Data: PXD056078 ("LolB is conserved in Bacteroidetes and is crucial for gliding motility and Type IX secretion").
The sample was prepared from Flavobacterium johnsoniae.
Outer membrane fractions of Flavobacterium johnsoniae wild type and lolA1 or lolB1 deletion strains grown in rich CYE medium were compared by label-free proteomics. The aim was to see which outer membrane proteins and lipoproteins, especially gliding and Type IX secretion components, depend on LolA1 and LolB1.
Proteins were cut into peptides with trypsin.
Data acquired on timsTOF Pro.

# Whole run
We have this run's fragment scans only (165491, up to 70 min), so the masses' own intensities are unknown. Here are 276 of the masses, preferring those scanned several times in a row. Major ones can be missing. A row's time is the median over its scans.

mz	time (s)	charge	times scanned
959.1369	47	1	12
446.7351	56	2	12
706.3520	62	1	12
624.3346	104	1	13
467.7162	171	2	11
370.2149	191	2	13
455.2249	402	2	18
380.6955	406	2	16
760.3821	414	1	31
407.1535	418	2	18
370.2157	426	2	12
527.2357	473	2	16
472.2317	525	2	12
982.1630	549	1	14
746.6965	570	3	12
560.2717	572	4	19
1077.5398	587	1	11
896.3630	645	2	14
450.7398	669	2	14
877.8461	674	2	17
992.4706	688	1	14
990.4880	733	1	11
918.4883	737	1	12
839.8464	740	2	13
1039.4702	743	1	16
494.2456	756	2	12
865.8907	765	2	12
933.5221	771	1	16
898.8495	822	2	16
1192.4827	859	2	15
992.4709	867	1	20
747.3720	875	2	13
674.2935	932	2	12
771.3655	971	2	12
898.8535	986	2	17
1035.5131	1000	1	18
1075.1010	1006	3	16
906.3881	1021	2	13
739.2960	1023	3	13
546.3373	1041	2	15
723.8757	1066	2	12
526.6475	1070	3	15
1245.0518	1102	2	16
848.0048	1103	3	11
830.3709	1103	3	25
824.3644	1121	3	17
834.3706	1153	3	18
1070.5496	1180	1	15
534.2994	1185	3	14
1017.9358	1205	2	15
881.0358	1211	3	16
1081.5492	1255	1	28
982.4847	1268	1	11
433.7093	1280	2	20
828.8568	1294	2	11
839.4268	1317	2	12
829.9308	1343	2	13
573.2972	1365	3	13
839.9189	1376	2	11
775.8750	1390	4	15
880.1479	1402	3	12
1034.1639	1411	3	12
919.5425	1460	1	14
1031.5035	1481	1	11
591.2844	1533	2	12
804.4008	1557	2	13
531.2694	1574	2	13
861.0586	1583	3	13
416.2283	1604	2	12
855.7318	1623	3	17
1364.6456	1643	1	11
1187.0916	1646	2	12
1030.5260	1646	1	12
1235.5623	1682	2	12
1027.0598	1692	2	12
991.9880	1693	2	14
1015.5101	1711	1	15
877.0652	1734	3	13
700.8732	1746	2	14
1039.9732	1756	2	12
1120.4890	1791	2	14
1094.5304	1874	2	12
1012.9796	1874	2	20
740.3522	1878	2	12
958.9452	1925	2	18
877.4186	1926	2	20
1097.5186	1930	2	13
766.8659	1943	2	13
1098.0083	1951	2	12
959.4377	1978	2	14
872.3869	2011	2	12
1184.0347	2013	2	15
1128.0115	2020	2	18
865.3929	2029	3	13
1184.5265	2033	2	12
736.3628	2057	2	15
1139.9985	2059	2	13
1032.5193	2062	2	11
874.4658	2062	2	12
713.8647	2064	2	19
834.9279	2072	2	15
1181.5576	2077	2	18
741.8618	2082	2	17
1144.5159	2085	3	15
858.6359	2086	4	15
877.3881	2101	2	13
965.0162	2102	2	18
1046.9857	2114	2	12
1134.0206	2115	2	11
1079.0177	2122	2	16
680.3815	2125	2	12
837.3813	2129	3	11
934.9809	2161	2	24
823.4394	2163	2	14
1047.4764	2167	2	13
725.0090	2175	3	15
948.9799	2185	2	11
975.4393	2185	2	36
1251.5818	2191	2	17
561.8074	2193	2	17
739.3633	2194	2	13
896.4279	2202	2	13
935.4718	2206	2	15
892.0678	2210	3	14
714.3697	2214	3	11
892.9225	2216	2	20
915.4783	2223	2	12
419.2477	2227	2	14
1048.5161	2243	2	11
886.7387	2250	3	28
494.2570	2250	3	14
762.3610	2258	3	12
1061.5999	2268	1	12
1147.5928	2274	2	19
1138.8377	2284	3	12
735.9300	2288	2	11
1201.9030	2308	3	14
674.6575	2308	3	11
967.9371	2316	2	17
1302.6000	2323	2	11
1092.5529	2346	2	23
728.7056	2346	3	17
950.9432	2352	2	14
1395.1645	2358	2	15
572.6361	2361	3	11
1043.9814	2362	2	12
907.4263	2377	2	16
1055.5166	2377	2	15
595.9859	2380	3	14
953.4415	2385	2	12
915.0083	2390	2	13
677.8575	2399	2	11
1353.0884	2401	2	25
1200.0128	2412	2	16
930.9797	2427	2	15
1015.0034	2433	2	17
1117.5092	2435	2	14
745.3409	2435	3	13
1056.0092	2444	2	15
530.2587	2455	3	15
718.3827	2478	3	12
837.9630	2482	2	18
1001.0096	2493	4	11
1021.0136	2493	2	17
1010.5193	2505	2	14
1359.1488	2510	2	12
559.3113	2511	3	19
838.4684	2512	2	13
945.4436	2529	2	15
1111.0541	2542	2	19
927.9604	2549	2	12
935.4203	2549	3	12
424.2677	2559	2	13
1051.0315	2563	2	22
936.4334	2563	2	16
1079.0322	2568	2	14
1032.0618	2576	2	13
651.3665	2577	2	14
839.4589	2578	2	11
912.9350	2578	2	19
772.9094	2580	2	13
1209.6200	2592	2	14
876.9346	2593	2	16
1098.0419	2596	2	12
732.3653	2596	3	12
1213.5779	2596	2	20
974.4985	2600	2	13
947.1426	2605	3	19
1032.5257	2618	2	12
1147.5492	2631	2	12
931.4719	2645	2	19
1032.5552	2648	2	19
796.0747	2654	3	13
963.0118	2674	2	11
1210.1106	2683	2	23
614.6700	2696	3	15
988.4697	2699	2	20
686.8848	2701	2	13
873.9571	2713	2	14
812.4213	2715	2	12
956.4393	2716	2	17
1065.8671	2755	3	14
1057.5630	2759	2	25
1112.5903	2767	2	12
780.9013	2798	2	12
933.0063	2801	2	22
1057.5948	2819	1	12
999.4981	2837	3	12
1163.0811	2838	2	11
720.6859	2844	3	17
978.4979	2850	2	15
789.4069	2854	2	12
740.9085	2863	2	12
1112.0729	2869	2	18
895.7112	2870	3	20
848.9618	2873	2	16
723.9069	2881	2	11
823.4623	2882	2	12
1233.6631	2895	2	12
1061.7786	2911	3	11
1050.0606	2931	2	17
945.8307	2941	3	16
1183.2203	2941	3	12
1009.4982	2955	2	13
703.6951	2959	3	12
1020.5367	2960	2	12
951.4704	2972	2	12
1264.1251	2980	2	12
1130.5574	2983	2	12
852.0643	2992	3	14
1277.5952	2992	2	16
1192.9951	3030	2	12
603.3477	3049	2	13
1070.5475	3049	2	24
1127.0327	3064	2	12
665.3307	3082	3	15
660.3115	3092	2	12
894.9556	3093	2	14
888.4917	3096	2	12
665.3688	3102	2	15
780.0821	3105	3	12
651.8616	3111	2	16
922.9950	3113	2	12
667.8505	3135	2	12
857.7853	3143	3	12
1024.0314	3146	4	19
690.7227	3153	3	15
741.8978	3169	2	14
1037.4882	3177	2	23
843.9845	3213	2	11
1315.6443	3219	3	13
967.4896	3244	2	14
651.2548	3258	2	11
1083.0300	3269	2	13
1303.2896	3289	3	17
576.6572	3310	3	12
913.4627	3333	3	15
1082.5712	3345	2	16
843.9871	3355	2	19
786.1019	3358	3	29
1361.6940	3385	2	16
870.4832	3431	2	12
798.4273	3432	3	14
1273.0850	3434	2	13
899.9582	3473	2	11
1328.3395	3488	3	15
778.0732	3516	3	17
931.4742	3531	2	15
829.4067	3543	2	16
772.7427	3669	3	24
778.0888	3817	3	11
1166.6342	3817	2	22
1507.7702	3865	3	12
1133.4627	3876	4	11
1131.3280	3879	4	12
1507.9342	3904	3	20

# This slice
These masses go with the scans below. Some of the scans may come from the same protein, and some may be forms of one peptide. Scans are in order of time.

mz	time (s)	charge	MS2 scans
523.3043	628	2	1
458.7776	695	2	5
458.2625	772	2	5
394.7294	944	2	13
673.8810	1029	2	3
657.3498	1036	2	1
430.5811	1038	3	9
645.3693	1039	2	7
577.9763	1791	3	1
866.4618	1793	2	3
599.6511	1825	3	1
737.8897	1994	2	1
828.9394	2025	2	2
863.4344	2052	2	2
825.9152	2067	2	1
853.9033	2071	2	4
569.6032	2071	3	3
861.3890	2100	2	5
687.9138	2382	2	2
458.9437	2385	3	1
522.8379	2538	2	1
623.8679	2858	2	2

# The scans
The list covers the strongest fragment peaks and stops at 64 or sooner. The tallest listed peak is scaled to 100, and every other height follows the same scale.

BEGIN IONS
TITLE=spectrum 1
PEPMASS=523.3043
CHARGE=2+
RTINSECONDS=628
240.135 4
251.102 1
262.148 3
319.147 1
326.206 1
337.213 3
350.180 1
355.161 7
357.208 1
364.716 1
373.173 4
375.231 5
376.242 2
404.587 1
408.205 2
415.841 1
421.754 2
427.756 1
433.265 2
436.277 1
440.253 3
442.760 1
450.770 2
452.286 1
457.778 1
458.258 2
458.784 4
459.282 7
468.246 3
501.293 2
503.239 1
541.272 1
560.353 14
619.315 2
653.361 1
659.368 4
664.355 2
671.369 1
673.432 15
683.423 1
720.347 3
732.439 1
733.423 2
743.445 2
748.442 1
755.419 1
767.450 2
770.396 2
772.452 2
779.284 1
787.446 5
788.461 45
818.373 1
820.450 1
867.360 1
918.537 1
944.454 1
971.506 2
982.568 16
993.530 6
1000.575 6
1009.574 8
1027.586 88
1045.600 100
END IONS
Matched peaks: 262.148 is y2 +SR; 375.231 is y3 +I; 560.353 is y4 +K(cam); 673.432 is y5 +L; 788.461 is y6 +D; 458.784 is y7^2+ +K; 373.173 is b3 +EKD; 671.369 is b5 +LK(cam); 240.135 is b2-H2O; 355.161 is b3-H2O; 468.246 is b4-H2O; 653.361 is b5-H2O; 1045.600 is precursor
Proposed peptide: EKDLK(cam)ISR
Match probability: 0.90
Alternative assignments: none
Source protein: Chemotaxis protein MotB (SAMN05444388_11065, A0A1M5SNU0)

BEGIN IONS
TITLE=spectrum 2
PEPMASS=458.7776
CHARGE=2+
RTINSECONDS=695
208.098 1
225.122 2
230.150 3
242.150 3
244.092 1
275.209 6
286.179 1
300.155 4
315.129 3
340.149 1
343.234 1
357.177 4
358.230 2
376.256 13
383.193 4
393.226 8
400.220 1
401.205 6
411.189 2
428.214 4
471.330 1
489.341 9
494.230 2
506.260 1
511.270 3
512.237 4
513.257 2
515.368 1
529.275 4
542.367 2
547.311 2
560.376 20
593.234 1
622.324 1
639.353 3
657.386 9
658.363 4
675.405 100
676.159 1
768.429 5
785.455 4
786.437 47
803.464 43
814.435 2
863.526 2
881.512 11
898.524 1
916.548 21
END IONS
Matched peaks: 275.209 is y2 +KK; 376.256 is y3 +T; 489.341 is y4 +L; 560.376 is y5 +A; 675.405 is y6 +D; 803.464 is y7 +Q; 242.150 is b2 +LQ; 357.177 is b3 +D; 428.214 is b4 +A; 471.330 is y4-H2O; 542.367 is y5-H2O; 785.455 is y7-H2O; 786.437 is y7-NH3; 393.226 is y7-H2O^2+; 225.122 is b2-NH3; 340.149 is b3-NH3; 411.189 is b4-NH3; 400.220 is a4; 916.548 is precursor; 230.150 is internal TK; 244.092 is internal QD; 286.179 is internal ALT; 300.155 is internal DAL; 315.129 is internal QDA; 343.234 is internal LTK; 401.205 is internal DALT
Proposed peptide: LQDALTKK
Match probability: 0.99
Alternative assignments: none
Source protein: Chemotaxis protein MotB (SAMN05444388_11065, A0A1M5SNU0)

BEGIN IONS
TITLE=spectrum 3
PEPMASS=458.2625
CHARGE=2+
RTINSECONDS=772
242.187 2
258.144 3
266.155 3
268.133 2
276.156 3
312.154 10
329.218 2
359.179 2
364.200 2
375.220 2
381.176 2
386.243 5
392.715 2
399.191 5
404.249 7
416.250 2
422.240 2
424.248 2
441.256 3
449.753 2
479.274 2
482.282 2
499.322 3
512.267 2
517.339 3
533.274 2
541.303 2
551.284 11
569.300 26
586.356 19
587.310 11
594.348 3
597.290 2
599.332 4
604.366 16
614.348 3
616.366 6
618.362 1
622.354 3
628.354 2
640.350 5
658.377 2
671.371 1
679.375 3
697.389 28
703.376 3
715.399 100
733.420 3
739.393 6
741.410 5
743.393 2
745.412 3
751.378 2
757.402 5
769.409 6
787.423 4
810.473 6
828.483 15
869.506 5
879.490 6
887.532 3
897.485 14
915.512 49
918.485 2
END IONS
Matched peaks: 276.156 is y2 +EK; 404.249 is y3 +K; 517.339 is y4 +L; 604.366 is y5 +S; 715.399 is y6 +E(-h2o); 828.483 is y7 +L; 312.154 is b3 +SLE(-h2o); 399.191 is b4 +S; 512.267 is b5 +L; 769.409 is b7 +KE; 258.144 is y2-H2O; 386.243 is y3-H2O; 499.322 is y4-H2O; 586.356 is y5-H2O; 697.389 is y6-H2O; 810.473 is y7-H2O; 381.176 is b4-H2O; 622.354 is b6-H2O; 741.410 is a7; 449.753 is precursor-NH3^2+; 915.512 is precursor; 242.187 is internal LK; 329.218 is internal SLK
Proposed peptide: SLE(-h2o)SLKEK
Match probability: 0.80
Alternative assignments: SLES(-h2o)LKEK (prob. 0.10)
Source protein: Chemotaxis protein MotB (SAMN05444388_11065, A0A1M5SNU0)

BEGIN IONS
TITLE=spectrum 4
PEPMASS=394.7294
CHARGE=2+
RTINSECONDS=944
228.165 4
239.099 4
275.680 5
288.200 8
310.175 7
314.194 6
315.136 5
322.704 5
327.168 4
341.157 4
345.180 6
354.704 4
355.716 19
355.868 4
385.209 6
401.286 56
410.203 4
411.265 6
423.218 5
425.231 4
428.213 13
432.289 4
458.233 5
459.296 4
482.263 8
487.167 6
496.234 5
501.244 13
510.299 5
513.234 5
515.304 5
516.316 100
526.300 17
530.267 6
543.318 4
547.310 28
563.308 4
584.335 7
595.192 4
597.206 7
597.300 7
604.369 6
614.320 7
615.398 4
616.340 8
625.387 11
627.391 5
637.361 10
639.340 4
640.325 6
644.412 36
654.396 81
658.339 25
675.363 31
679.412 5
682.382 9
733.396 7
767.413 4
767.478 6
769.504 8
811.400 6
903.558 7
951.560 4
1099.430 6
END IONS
Compared with scan 2, the neutral mass is about 128.10 Da lighter. The peaks in common include scan 2's b4. Shifted by that mass: scan 2's y5 to 432.289 (y4 here), y6 to 547.310 (y5 here), y7 to 675.363 (y6 here).
Matched peaks: 432.289 is y4; 547.310 is y5 +D; 675.363 is y6 +Q; 428.213 is b4; 658.339 is y6-NH3; 410.203 is b4-H2O
Proposed peptide: LQDALTK
Match probability: 0.90
Alternative assignments: none
Source protein: Chemotaxis protein MotB (SAMN05444388_11065, A0A1M5SNU0)

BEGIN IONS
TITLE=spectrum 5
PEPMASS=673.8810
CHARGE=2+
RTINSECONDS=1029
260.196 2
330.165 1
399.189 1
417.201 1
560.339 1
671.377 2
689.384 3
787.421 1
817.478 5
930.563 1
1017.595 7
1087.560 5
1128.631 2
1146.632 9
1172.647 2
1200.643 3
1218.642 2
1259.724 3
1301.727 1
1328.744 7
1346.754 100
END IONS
Matched peaks: 260.196 is y2 +LK; 560.339 is y4 +K(cam)D; 689.384 is y5 +E; 817.478 is y6 +K; 930.563 is y7 +L; 1017.595 is y8 +S; 1146.632 is y9 +E; 1259.724 is y10 +L; 330.165 is b3 +SLE; 417.201 is b4 +S; 787.421 is b7 +LKE; 1087.560 is b9 +K(cam)D; 1200.643 is b10 +L; 671.377 is y5-H2O; 1128.631 is y9-H2O; 399.189 is b4-H2O; 1172.647 is a10; 1346.754 is precursor
Proposed peptide: SLESLKEK(cam)DLK
Match probability: 0.70
Alternative assignments: other (prob. 0.30)
Source protein: Chemotaxis protein MotB (SAMN05444388_11065, A0A1M5SNU0), if the peptide is right

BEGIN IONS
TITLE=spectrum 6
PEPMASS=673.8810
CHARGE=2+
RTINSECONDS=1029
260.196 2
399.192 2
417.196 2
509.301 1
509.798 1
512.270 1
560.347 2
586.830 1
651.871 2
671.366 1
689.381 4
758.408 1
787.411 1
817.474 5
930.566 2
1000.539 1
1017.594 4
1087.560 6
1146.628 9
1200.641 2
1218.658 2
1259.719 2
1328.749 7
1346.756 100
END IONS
Matched peaks: 260.196 is y2 +LK; 560.347 is y4 +K(cam)D; 689.381 is y5 +E; 817.474 is y6 +K; 930.566 is y7 +L; 1017.594 is y8 +S; 509.301 is y8^2+; 1146.628 is y9 +E; 1259.719 is y10 +L; 417.196 is b4; 787.411 is b7 +LKE; 1087.560 is b9 +K(cam)D; 1200.641 is b10 +L; 671.366 is y5-H2O; 399.192 is b4-H2O; 512.270 is b5-H2O; 1346.756 is precursor
Proposed peptide: SLESLKEK(cam)DLK
Match probability: 0.70
Alternative assignments: other (prob. 0.30)
Source protein: Chemotaxis protein MotB (SAMN05444388_11065, A0A1M5SNU0), if the peptide is right

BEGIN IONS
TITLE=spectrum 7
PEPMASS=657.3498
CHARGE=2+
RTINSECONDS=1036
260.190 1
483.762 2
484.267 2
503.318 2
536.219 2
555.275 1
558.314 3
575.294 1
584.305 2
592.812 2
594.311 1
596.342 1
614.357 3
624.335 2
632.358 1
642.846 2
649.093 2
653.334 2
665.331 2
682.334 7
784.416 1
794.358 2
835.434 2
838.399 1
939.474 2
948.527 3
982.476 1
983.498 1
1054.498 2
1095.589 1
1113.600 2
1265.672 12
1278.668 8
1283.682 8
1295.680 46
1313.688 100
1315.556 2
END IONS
Matched peaks: 503.318 is y4; 632.358 is y5 +E; 682.334 is b6; 939.474 is b8 +EK; 1054.498 is b9 +D; 614.357 is y5-H2O; 794.358 is b7-NH3; 575.294 is b10-H2O^2+; 1313.688 is precursor
Proposed peptide: SLESLKEKDLK plus an aluminium ion in place of three protons (+23.958 Da), site not determined
Match probability: 0.40
Alternative assignments: other (prob. 0.60)
Source protein: Chemotaxis protein MotB (SAMN05444388_11065, A0A1M5SNU0), if the peptide is right

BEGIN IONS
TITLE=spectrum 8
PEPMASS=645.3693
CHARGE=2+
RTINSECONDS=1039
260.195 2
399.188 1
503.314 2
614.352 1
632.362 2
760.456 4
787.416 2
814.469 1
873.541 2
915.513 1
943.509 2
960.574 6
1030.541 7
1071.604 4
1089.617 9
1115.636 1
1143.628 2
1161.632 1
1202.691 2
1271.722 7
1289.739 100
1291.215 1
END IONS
Matched peaks: 260.195 is y2 +LK; 503.314 is y4 +KD; 632.362 is y5 +E; 760.456 is y6 +K; 873.541 is y7 +L; 960.574 is y8 +S; 1089.617 is y9 +E; 1202.691 is y10 +L; 787.416 is b7; 915.513 is b8 +K; 1030.541 is b9 +D; 1143.628 is b10 +L; 614.352 is y5-H2O; 1071.604 is y9-H2O; 399.188 is b4-H2O; 1115.636 is a10; 1289.739 is precursor
Proposed peptide: SLESLKEKDLK
Match probability: 0.99
Alternative assignments: none
Source protein: Chemotaxis protein MotB (SAMN05444388_11065, A0A1M5SNU0)

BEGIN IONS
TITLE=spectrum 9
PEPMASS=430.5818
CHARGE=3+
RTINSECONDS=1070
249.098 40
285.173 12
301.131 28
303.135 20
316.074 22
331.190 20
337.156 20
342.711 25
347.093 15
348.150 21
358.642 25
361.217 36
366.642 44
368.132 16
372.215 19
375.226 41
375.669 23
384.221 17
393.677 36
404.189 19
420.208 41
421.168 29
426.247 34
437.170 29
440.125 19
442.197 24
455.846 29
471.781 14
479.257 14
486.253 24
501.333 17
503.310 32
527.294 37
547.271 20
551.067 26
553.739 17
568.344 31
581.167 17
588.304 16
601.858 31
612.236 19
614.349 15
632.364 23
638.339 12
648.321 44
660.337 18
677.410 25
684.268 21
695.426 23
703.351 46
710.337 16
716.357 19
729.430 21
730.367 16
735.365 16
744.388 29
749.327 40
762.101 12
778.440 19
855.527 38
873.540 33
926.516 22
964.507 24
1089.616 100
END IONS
The same neutral mass as scan 8, in a different charge state. The peaks in common include that scan's y4, y5, y7 and y9.
Matched peaks: 375.226 is y3 +DLK; 503.310 is y4 +K; 632.364 is y5 +E; 873.540 is y7 +LK; 1089.616 is y9 +ES; 601.858 is y10^2+ +L; 614.349 is y5-H2O; 372.215 is y6-NH3^2+; 855.527 is y7-H2O; 471.781 is y8-H2O^2+
Proposed peptide: SLESLKEKDLK
Match probability: 0.98
Alternative assignments: none
Source protein: Chemotaxis protein MotB (SAMN05444388_11065, A0A1M5SNU0)

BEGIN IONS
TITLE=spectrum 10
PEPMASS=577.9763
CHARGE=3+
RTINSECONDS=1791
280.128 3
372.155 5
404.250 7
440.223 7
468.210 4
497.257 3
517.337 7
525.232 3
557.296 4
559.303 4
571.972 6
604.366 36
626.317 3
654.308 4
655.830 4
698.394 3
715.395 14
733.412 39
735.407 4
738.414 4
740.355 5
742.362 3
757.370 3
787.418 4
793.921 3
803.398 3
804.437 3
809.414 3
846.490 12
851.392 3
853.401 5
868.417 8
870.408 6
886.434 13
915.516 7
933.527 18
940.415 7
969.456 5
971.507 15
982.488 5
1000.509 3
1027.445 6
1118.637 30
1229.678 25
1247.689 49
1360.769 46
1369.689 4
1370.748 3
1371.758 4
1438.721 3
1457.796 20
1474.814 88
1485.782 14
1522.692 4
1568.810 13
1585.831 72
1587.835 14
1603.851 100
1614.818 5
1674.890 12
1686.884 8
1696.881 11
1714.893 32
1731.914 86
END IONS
Matched peaks: 404.250 is y3 +KEK; 517.337 is y4 +L; 604.366 is y5 +S; 733.412 is y6 +E; 846.490 is y7 +L; 933.527 is y8 +S; 1118.637 is y9 +K(cam); 1247.689 is y10 +E; 1360.769 is y11 +L; 1474.814 is y12 +N; 1603.851 is y13 +E; 1674.890 is y14 +A; 372.155 is b4; 886.434 is b8; 1585.831 is b14; 715.395 is y6-H2O; 915.516 is y8-H2O; 1229.678 is y10-H2O; 1457.796 is y12-NH3; 793.921 is y13-NH3^2+; 468.210 is b5-NH3; 868.417 is b8-H2O; 982.488 is b9-NH3; 655.830 is b12-H2O^2+; 1568.810 is b14-NH3; 571.972 is precursor-H2O^3+; 1731.914 is precursor
Proposed peptide: GAENLEK(cam)SLESLKEK
Match probability: 0.75
Alternative assignments: other (prob. 0.25)
Source protein: Chemotaxis protein MotB (SAMN05444388_11065, A0A1M5SNU0), if the peptide is right

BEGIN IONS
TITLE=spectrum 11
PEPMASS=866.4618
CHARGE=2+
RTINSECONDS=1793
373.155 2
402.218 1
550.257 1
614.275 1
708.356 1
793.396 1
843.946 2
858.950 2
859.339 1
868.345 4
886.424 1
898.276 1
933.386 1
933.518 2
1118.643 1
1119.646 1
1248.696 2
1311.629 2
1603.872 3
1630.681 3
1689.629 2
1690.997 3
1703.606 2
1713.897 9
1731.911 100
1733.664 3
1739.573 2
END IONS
Matched peaks: 933.518 is y8; 1118.643 is y9 +K(cam); 1603.872 is y13; 614.275 is b6; 886.424 is b8 +K(cam)S; 793.396 is b14^2+; 1311.629 is b12-NH3; 1731.911 is precursor; 1119.646 is y9 13C
Proposed peptide: GAENLEK(cam)SLESLKEK
Match probability: 0.40
Alternative assignments: other (prob. 0.60)
Source protein: Chemotaxis protein MotB (SAMN05444388_11065, A0A1M5SNU0), if the peptide is right

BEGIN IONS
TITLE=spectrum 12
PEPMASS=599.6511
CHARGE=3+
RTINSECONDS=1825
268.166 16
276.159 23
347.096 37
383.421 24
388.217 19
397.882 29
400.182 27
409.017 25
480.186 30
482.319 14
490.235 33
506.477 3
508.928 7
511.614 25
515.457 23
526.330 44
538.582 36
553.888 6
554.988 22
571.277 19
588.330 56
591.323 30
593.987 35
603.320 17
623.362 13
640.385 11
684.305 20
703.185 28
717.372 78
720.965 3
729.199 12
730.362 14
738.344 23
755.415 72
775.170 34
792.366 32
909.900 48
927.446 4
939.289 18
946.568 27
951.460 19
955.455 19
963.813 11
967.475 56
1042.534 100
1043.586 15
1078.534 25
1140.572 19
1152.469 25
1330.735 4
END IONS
Matched peaks: 588.330 is y5; 717.372 is y6 +E; 1042.534 is y9 +PDI; 526.330 is b6; 967.475 is b10; 400.182 is internal GIND
Proposed peptide: KGAVGINDPDIEVNVEK
Match probability: 0.90
Alternative assignments: none
Source protein: Chemotaxis protein MotB (SAMN05444388_11065, A0A1M5SNU0)

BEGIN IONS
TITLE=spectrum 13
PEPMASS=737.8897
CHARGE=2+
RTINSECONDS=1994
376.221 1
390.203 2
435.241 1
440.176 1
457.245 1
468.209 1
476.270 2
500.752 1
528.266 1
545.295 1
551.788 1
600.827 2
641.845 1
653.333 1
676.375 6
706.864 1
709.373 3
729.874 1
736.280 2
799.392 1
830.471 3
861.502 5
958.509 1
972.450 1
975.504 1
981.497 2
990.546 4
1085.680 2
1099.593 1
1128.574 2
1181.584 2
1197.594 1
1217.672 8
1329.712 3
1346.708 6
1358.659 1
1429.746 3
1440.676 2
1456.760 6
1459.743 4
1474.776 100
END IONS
Matched peaks: 476.270 is y4; 676.375 is y6 +SL; 861.502 is y7 +K(cam); 990.546 is y8 +E; 1217.672 is y10 +NL; 1346.708 is y11 +E; 709.373 is y12^2+ +A; 799.392 is b7; 600.827 is y10-NH3^2+; 468.209 is b5-NH3; 981.497 is b9-H2O; 1474.776 is precursor
Proposed peptide: GAENLEK(cam)SLESLK
Match probability: 0.90
Alternative assignments: none
Source protein: Chemotaxis protein MotB (SAMN05444388_11065, A0A1M5SNU0)

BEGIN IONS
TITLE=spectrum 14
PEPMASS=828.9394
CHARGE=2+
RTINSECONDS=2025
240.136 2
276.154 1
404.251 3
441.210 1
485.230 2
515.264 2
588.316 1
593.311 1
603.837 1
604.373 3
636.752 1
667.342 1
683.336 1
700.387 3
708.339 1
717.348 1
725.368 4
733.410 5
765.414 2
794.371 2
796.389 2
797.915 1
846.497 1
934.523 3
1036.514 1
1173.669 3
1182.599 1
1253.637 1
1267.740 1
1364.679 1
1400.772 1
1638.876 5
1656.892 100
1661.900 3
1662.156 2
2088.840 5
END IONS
Matched peaks: 276.154 is y2 +EK; 404.251 is y3 +K; 604.373 is y5 +SL; 733.410 is y6 +E; 846.497 is y7 +L; 700.387 is y12^2+; 485.230 is b5; 1253.637 is b12; 1267.740 is y11-H2O; 794.371 is b8-NH3; 1036.514 is b10-NH3; 1364.679 is b13-NH3; 1656.892 is precursor
Proposed peptide: GAENLEKS(-h2o)LESLKEK
Match probability: 0.25
Alternative assignments: GAENLE(-h2o)KSLESLKEK (prob. 0.15); other (prob. 0.60)
Source protein: Chemotaxis protein MotB (SAMN05444388_11065, A0A1M5SNU0), if the peptide is right

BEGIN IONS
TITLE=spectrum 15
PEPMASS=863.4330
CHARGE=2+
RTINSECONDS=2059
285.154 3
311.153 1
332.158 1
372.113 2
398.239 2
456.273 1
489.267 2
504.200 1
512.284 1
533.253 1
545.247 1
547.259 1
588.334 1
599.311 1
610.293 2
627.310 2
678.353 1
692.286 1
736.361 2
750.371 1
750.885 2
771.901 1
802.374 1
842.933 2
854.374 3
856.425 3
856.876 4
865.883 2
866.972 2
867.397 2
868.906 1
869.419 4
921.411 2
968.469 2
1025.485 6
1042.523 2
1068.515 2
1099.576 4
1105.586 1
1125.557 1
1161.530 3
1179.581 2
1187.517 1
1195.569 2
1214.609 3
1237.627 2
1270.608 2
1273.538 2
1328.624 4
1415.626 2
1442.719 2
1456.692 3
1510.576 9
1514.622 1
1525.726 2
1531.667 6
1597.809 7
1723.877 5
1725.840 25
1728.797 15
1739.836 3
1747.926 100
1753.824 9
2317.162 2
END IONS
Matched peaks: 489.267 is y4; 588.334 is y5 +V; 1099.576 is y9; 1214.609 is y10 +D; 1328.624 is y11 +N; 1597.809 is y14 +VGI; 285.154 is b4; 398.239 is b5 +I; 512.284 is b6 +N; 627.310 is b7 +D; 610.293 is b7-NH3; 599.311 is a7
Proposed peptide: GAVGINDPDIE(cam)VNVEK
Match probability: 0.25
Alternative assignments: GAVGINDPD(cam)IEVNVEK (prob. 0.15); other (prob. 0.60)
Source protein: Chemotaxis protein MotB (SAMN05444388_11065, A0A1M5SNU0), if the peptide is right

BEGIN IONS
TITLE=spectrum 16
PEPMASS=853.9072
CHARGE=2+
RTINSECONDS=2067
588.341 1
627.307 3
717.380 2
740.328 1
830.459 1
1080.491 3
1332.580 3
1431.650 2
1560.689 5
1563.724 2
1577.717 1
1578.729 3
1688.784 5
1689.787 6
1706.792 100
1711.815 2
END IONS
Matched peaks: 588.341 is y5; 717.380 is y6 +E; 830.459 is y7 +I; 1080.491 is y9 +PD(k); 740.328 is y13^2+; 1578.729 is y14 +V; 627.307 is b7; 1332.580 is b13; 1431.650 is b14 +V; 1560.689 is b15 +E; 1706.792 is precursor
Proposed peptide: GAVGINDPDIEVNVEK, carrying a potassium ion in place of a proton (+37.956 Da) at an undetermined site
Match probability: 0.90
Alternative assignments: none
Source protein: Chemotaxis protein MotB (SAMN05444388_11065, A0A1M5SNU0)

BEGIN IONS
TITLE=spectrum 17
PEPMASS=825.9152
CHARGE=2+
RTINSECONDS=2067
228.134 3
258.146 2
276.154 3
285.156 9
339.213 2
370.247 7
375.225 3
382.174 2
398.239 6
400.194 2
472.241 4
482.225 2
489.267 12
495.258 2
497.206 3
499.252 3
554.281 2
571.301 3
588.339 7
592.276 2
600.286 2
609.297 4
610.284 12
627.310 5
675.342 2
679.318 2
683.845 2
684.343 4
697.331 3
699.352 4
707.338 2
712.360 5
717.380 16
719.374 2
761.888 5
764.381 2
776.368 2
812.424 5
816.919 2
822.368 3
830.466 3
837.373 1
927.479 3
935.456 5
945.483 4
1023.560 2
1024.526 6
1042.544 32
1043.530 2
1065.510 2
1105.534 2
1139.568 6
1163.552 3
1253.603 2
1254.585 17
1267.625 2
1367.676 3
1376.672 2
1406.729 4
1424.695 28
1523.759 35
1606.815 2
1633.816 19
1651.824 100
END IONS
Relative to scan 16, this peptide measures about 55.98 Da lighter. Recurring here: scan 16's y5, y6 and y7.
Matched peaks: 276.154 is y2 +EK; 375.225 is y3 +V; 489.267 is y4 +N; 588.339 is y5 +V; 717.380 is y6 +E; 830.466 is y7 +I; 945.483 is y8 +D; 1042.544 is y9 +P; 1139.568 is y10 +D(-h2o); 1253.603 is y11 +N; 627.310 is y11^2+; 683.845 is y12^2+ +I; 712.360 is y13^2+ +G; 761.888 is y14^2+ +V; 228.134 is b3 +GAV; 285.156 is b4 +G; 398.239 is b5 +I; 609.297 is b7 +ND(-h2o); 258.146 is y2-H2O; 472.241 is y4-NH3; 571.301 is y5-NH3; 927.479 is y8-H2O; 1024.526 is y9-H2O; 675.342 is y12-NH3^2+; 495.258 is b6-NH3; 592.276 is b7-NH3; 370.247 is a5; 816.919 is precursor-H2O^2+; 382.174 is internal GIND(-h2o); 554.281 is internal PDIEV
Proposed peptide: GAVGIND(-h2o)PDIEVNVEK
Match probability: 0.65
Alternative assignments: GAVGINDPD(-h2o)IEVNVEK (prob. 0.25)
Source protein: Chemotaxis protein MotB (SAMN05444388_11065, A0A1M5SNU0)

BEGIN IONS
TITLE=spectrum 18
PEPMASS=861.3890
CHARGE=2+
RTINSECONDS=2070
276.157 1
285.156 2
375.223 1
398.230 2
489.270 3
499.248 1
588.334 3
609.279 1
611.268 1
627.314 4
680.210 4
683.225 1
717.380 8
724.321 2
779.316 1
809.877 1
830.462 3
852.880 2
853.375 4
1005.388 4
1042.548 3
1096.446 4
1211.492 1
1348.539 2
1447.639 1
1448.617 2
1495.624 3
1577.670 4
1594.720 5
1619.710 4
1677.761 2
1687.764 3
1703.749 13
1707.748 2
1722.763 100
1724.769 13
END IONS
Against scan 16, the neutral mass is about 14.96 Da heavier. Shared peaks include that scan's y5, y6 and y7.
Matched peaks: 276.157 is y2 +EK; 375.223 is y3 +V; 489.270 is y4 +N; 588.334 is y5 +V; 717.380 is y6 +E; 830.462 is y7 +I; 1042.548 is y9 +PD; 285.156 is b4; 680.210 is b7 +IND(fe); 1005.388 is b10 +PDI; 852.880 is precursor-NH3^2+; 853.375 is precursor-NH3^2+ 13C
Proposed peptide: GAVGINDPDIEVNVEK plus an iron(III) ion in place of three protons (+52.911 Da), site not determined
Match probability: 0.90
Alternative assignments: none
Source protein: Chemotaxis protein MotB (SAMN05444388_11065, A0A1M5SNU0)

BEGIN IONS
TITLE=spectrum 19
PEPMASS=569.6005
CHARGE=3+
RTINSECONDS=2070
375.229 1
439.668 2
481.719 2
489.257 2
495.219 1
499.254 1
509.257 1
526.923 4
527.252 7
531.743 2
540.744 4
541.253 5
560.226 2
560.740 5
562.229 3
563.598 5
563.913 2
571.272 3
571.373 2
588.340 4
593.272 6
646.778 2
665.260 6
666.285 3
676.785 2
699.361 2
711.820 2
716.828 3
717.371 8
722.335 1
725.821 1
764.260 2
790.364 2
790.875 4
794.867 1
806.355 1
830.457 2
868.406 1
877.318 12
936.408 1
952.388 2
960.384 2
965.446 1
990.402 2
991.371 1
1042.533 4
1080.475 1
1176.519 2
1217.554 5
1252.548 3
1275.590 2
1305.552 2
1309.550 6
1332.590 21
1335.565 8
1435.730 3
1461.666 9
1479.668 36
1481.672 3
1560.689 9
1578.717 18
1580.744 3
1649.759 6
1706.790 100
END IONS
The same neutral mass as scan 16, at another charge and at about the same time. A modification may sit on another residue here, which would move the fragments between the two sites. Shared peaks include scan 16's b13, b15, y5, y6, y7 and y14.
Matched peaks: 375.229 is y3 +VEK; 489.257 is y4 +N; 588.340 is y5 +V; 717.371 is y6 +E; 830.457 is y7 +I; 1042.533 is y9 +PD; 1309.550 is y11 +ND(ca); 711.820 is y12^2+ +I; 1479.668 is y13 +G; 1578.717 is y14 +V; 1649.759 is y15 +A; 665.260 is b7; 877.318 is b9 +PD; 990.402 is b10 +I; 1332.590 is b13 +EVN; 1560.689 is b15 +VE; 699.361 is y6-H2O; 646.778 is y11-NH3^2+; 1461.666 is y13-H2O; 563.598 is precursor-H2O^3+; 563.913 is precursor-NH3^3+; 1706.790 is precursor
Proposed peptide: GAVGINDPDIEVNVEK and a calcium ion in place of two protons (+37.947 Da), position not fixed by the fragments
Match probability: 0.90
Alternative assignments: none
Source protein: Chemotaxis protein MotB (SAMN05444388_11065, A0A1M5SNU0)

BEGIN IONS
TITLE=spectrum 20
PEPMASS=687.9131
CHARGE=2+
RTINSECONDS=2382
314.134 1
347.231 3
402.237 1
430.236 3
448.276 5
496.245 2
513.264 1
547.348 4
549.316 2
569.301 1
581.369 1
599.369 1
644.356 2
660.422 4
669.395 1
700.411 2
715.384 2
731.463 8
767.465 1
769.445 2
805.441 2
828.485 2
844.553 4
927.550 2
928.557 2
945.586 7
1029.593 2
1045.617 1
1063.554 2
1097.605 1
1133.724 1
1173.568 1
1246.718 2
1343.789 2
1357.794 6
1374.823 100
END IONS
Matched peaks: 347.231 is y3 +SLK; 448.276 is y4 +T; 547.348 is y5 +V; 660.422 is y6 +L; 731.463 is y7 +A; 844.553 is y8 +L; 945.586 is y9 +T; 1246.718 is y12 +DSV; 430.236 is b4; 644.356 is b6 +TL; 828.485 is b8 +AL; 927.550 is b9 +V; 928.557 is y9-NH3; 314.134 is b3-NH3; 513.264 is b5-H2O; 1097.605 is b11-H2O; 549.316 is b11-H2O^2+; 402.237 is a4; 1374.823 is precursor
Proposed peptide: KDSVTLALVTSLK
Match probability: 0.99
Alternative assignments: none
Source protein: Chemotaxis protein MotB (SAMN05444388_11065, A0A1M5SNU0)

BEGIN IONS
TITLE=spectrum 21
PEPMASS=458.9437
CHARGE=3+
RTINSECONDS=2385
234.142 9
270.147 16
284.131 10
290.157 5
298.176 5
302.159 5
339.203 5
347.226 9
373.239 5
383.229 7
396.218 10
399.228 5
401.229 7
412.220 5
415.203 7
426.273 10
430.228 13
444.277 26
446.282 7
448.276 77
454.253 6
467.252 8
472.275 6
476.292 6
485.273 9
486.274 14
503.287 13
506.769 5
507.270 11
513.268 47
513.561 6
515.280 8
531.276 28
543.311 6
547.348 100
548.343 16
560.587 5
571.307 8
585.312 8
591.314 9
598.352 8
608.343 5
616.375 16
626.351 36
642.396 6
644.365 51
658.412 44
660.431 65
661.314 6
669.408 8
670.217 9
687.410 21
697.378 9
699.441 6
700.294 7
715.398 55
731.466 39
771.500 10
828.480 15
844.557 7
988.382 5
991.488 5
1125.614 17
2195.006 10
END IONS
Same neutral mass as scan 20, in a different charge state and at about the same time. Recurring here: scan 20's b6, b8, y3, y4, y5, y6, y7 and y8.
Matched peaks: 347.226 is y3 +SLK; 448.276 is y4 +T; 547.348 is y5 +V; 660.431 is y6 +L; 731.466 is y7 +A; 844.557 is y8 +L; 430.228 is b4; 531.276 is b5 +T; 644.365 is b6 +L; 715.398 is b7 +A; 828.480 is b8 +L; 412.220 is b4-H2O; 513.268 is b5-H2O; 626.351 is b6-H2O; 697.378 is b7-H2O
Proposed peptide: KDSVTLALVTSLK
Match probability: 0.99
Alternative assignments: none
Source protein: Chemotaxis protein MotB (SAMN05444388_11065, A0A1M5SNU0)

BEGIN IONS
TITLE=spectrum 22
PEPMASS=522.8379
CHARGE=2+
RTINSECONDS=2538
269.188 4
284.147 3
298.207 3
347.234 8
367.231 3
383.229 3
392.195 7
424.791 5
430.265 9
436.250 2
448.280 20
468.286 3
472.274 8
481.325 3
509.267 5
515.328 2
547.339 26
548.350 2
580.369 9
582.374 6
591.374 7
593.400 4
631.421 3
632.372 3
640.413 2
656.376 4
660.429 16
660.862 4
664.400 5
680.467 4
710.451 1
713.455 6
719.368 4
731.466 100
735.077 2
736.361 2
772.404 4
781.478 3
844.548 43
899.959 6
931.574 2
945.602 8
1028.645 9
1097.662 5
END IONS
Relative to scan 21, the neutral mass is about 330.15 Da lighter. The peaks in common include that scan's y3, y4, y5, y6, y7 and y8.
Matched peaks: 347.234 is y3 +SLK; 448.280 is y4 +T; 547.339 is y5 +V; 660.429 is y6 +L; 731.466 is y7 +A; 844.548 is y8 +L; 945.602 is y9 +T; 430.265 is y4-H2O; 713.455 is y7-H2O; 367.231 is b4-H2O
Proposed peptide: VTLALVTSLK
Match probability: 0.99
Alternative assignments: none
Source protein: Chemotaxis protein MotB (SAMN05444388_11065, A0A1M5SNU0)

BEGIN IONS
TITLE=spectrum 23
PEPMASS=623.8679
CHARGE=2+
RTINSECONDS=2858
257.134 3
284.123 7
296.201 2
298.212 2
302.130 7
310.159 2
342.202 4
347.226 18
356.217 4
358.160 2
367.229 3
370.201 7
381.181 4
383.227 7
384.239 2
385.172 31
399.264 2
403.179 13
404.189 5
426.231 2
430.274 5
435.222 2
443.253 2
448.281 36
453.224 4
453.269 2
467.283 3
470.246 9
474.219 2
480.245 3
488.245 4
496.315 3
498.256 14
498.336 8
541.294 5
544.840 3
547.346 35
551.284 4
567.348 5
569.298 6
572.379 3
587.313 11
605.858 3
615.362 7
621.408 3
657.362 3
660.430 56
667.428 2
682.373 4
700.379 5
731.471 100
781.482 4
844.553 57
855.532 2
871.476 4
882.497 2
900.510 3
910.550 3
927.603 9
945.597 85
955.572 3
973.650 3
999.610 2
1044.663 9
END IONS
Relative to scan 21, the neutral mass is about 128.09 Da lighter. Shared peaks include scan 21's y3, y4, y5, y6, y7 and y8. Shifted by that mass: that scan's b5 to 403.179 (b4 here), b7 to 587.313 (b6 here), b8 to 700.379 (b7 here).
Matched peaks: 347.226 is y3 +SLK; 448.281 is y4 +T; 547.346 is y5 +V; 660.430 is y6 +L; 731.471 is y7 +A; 844.553 is y8 +L; 945.597 is y9 +T; 1044.663 is y10 +V; 302.130 is b3 +DSV; 403.179 is b4 +T; 587.313 is b6 +LA; 700.379 is b7 +L; 900.510 is b9 +VT; 430.274 is y4-H2O; 927.603 is y9-H2O; 284.123 is b3-H2O; 385.172 is b4-H2O; 498.256 is b5-H2O; 569.298 is b6-H2O; 682.373 is b7-H2O; 882.497 is b9-H2O; 615.362 is precursor-NH3^2+; 298.212 is internal LAL; 399.264 is internal TLAL
Proposed peptide: DSVTLALVTSLK
Match probability: 0.99
Alternative assignments: none
Source protein: Chemotaxis protein MotB (SAMN05444388_11065, A0A1M5SNU0)

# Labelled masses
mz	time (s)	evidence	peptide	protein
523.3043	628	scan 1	EKDLK(cam)ISR	Chemotaxis protein MotB (A0A1M5SNU0)
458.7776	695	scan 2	LQDALTKK	Chemotaxis protein MotB (A0A1M5SNU0)
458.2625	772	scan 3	SLE(-h2o)SLKEK (site uncertain)	Chemotaxis protein MotB (A0A1M5SNU0)
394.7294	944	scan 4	LQDALTK	Chemotaxis protein MotB (A0A1M5SNU0)
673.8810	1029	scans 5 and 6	SLESLKEK(cam)DLK (uncertain)	Chemotaxis protein MotB (A0A1M5SNU0), if the peptide is right
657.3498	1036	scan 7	SLESLKEKDLK with an aluminium ion in place of three protons (+23.958 Da); the site is not settled (only a guess)	Chemotaxis protein MotB (A0A1M5SNU0), if the peptide is right
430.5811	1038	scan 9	SLESLKEKDLK	Chemotaxis protein MotB (A0A1M5SNU0)
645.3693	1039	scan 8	SLESLKEKDLK	Chemotaxis protein MotB (A0A1M5SNU0)
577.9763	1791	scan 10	GAENLEK(cam)SLESLKEK (uncertain)	Chemotaxis protein MotB (A0A1M5SNU0), if the peptide is right
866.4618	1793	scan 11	GAENLEK(cam)SLESLKEK (only a guess)	Chemotaxis protein MotB (A0A1M5SNU0), if the peptide is right
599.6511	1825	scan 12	KGAVGINDPDIEVNVEK	Chemotaxis protein MotB (A0A1M5SNU0)
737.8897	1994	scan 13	GAENLEK(cam)SLESLK	Chemotaxis protein MotB (A0A1M5SNU0)
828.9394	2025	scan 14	GAENLEKS(-h2o)LESLKEK (only a guess)	Chemotaxis protein MotB (A0A1M5SNU0), if the peptide is right
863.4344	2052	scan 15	GAVGINDPDIE(cam)VNVEK (only a guess)	Chemotaxis protein MotB (A0A1M5SNU0), if the peptide is right
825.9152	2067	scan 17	GAVGIND(-h2o)PDIEVNVEK (site uncertain)	Chemotaxis protein MotB (A0A1M5SNU0)
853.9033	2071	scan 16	GAVGINDPDIEVNVEK with a potassium ion in place of a proton (+37.956 Da); the site is not settled	Chemotaxis protein MotB (A0A1M5SNU0)
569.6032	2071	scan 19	GAVGINDPDIEVNVEK with a calcium ion in place of two protons (+37.947 Da); the site is not settled	Chemotaxis protein MotB (A0A1M5SNU0)
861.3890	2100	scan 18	GAVGINDPDIEVNVEK plus an iron(III) ion in place of three protons (+52.911 Da), site not determined	Chemotaxis protein MotB (A0A1M5SNU0)
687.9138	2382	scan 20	KDSVTLALVTSLK	Chemotaxis protein MotB (A0A1M5SNU0)
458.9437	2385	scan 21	KDSVTLALVTSLK	Chemotaxis protein MotB (A0A1M5SNU0)
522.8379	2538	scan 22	VTLALVTSLK	Chemotaxis protein MotB (A0A1M5SNU0)
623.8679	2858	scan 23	DSVTLALVTSLK	Chemotaxis protein MotB (A0A1M5SNU0)

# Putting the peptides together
- Scans 1, 2, 3, 4, 8, 9, 12, 13, 16, 17, 18, 19, 20, 21, 22 and 23: 11 peptides of Chemotaxis protein MotB (SAMN05444388_11065, A0A1M5SNU0). These scans cover residues 82-138 of its 277 residues. Scans 5, 6, 7, 10, 11, 14 and 15 may belong here too.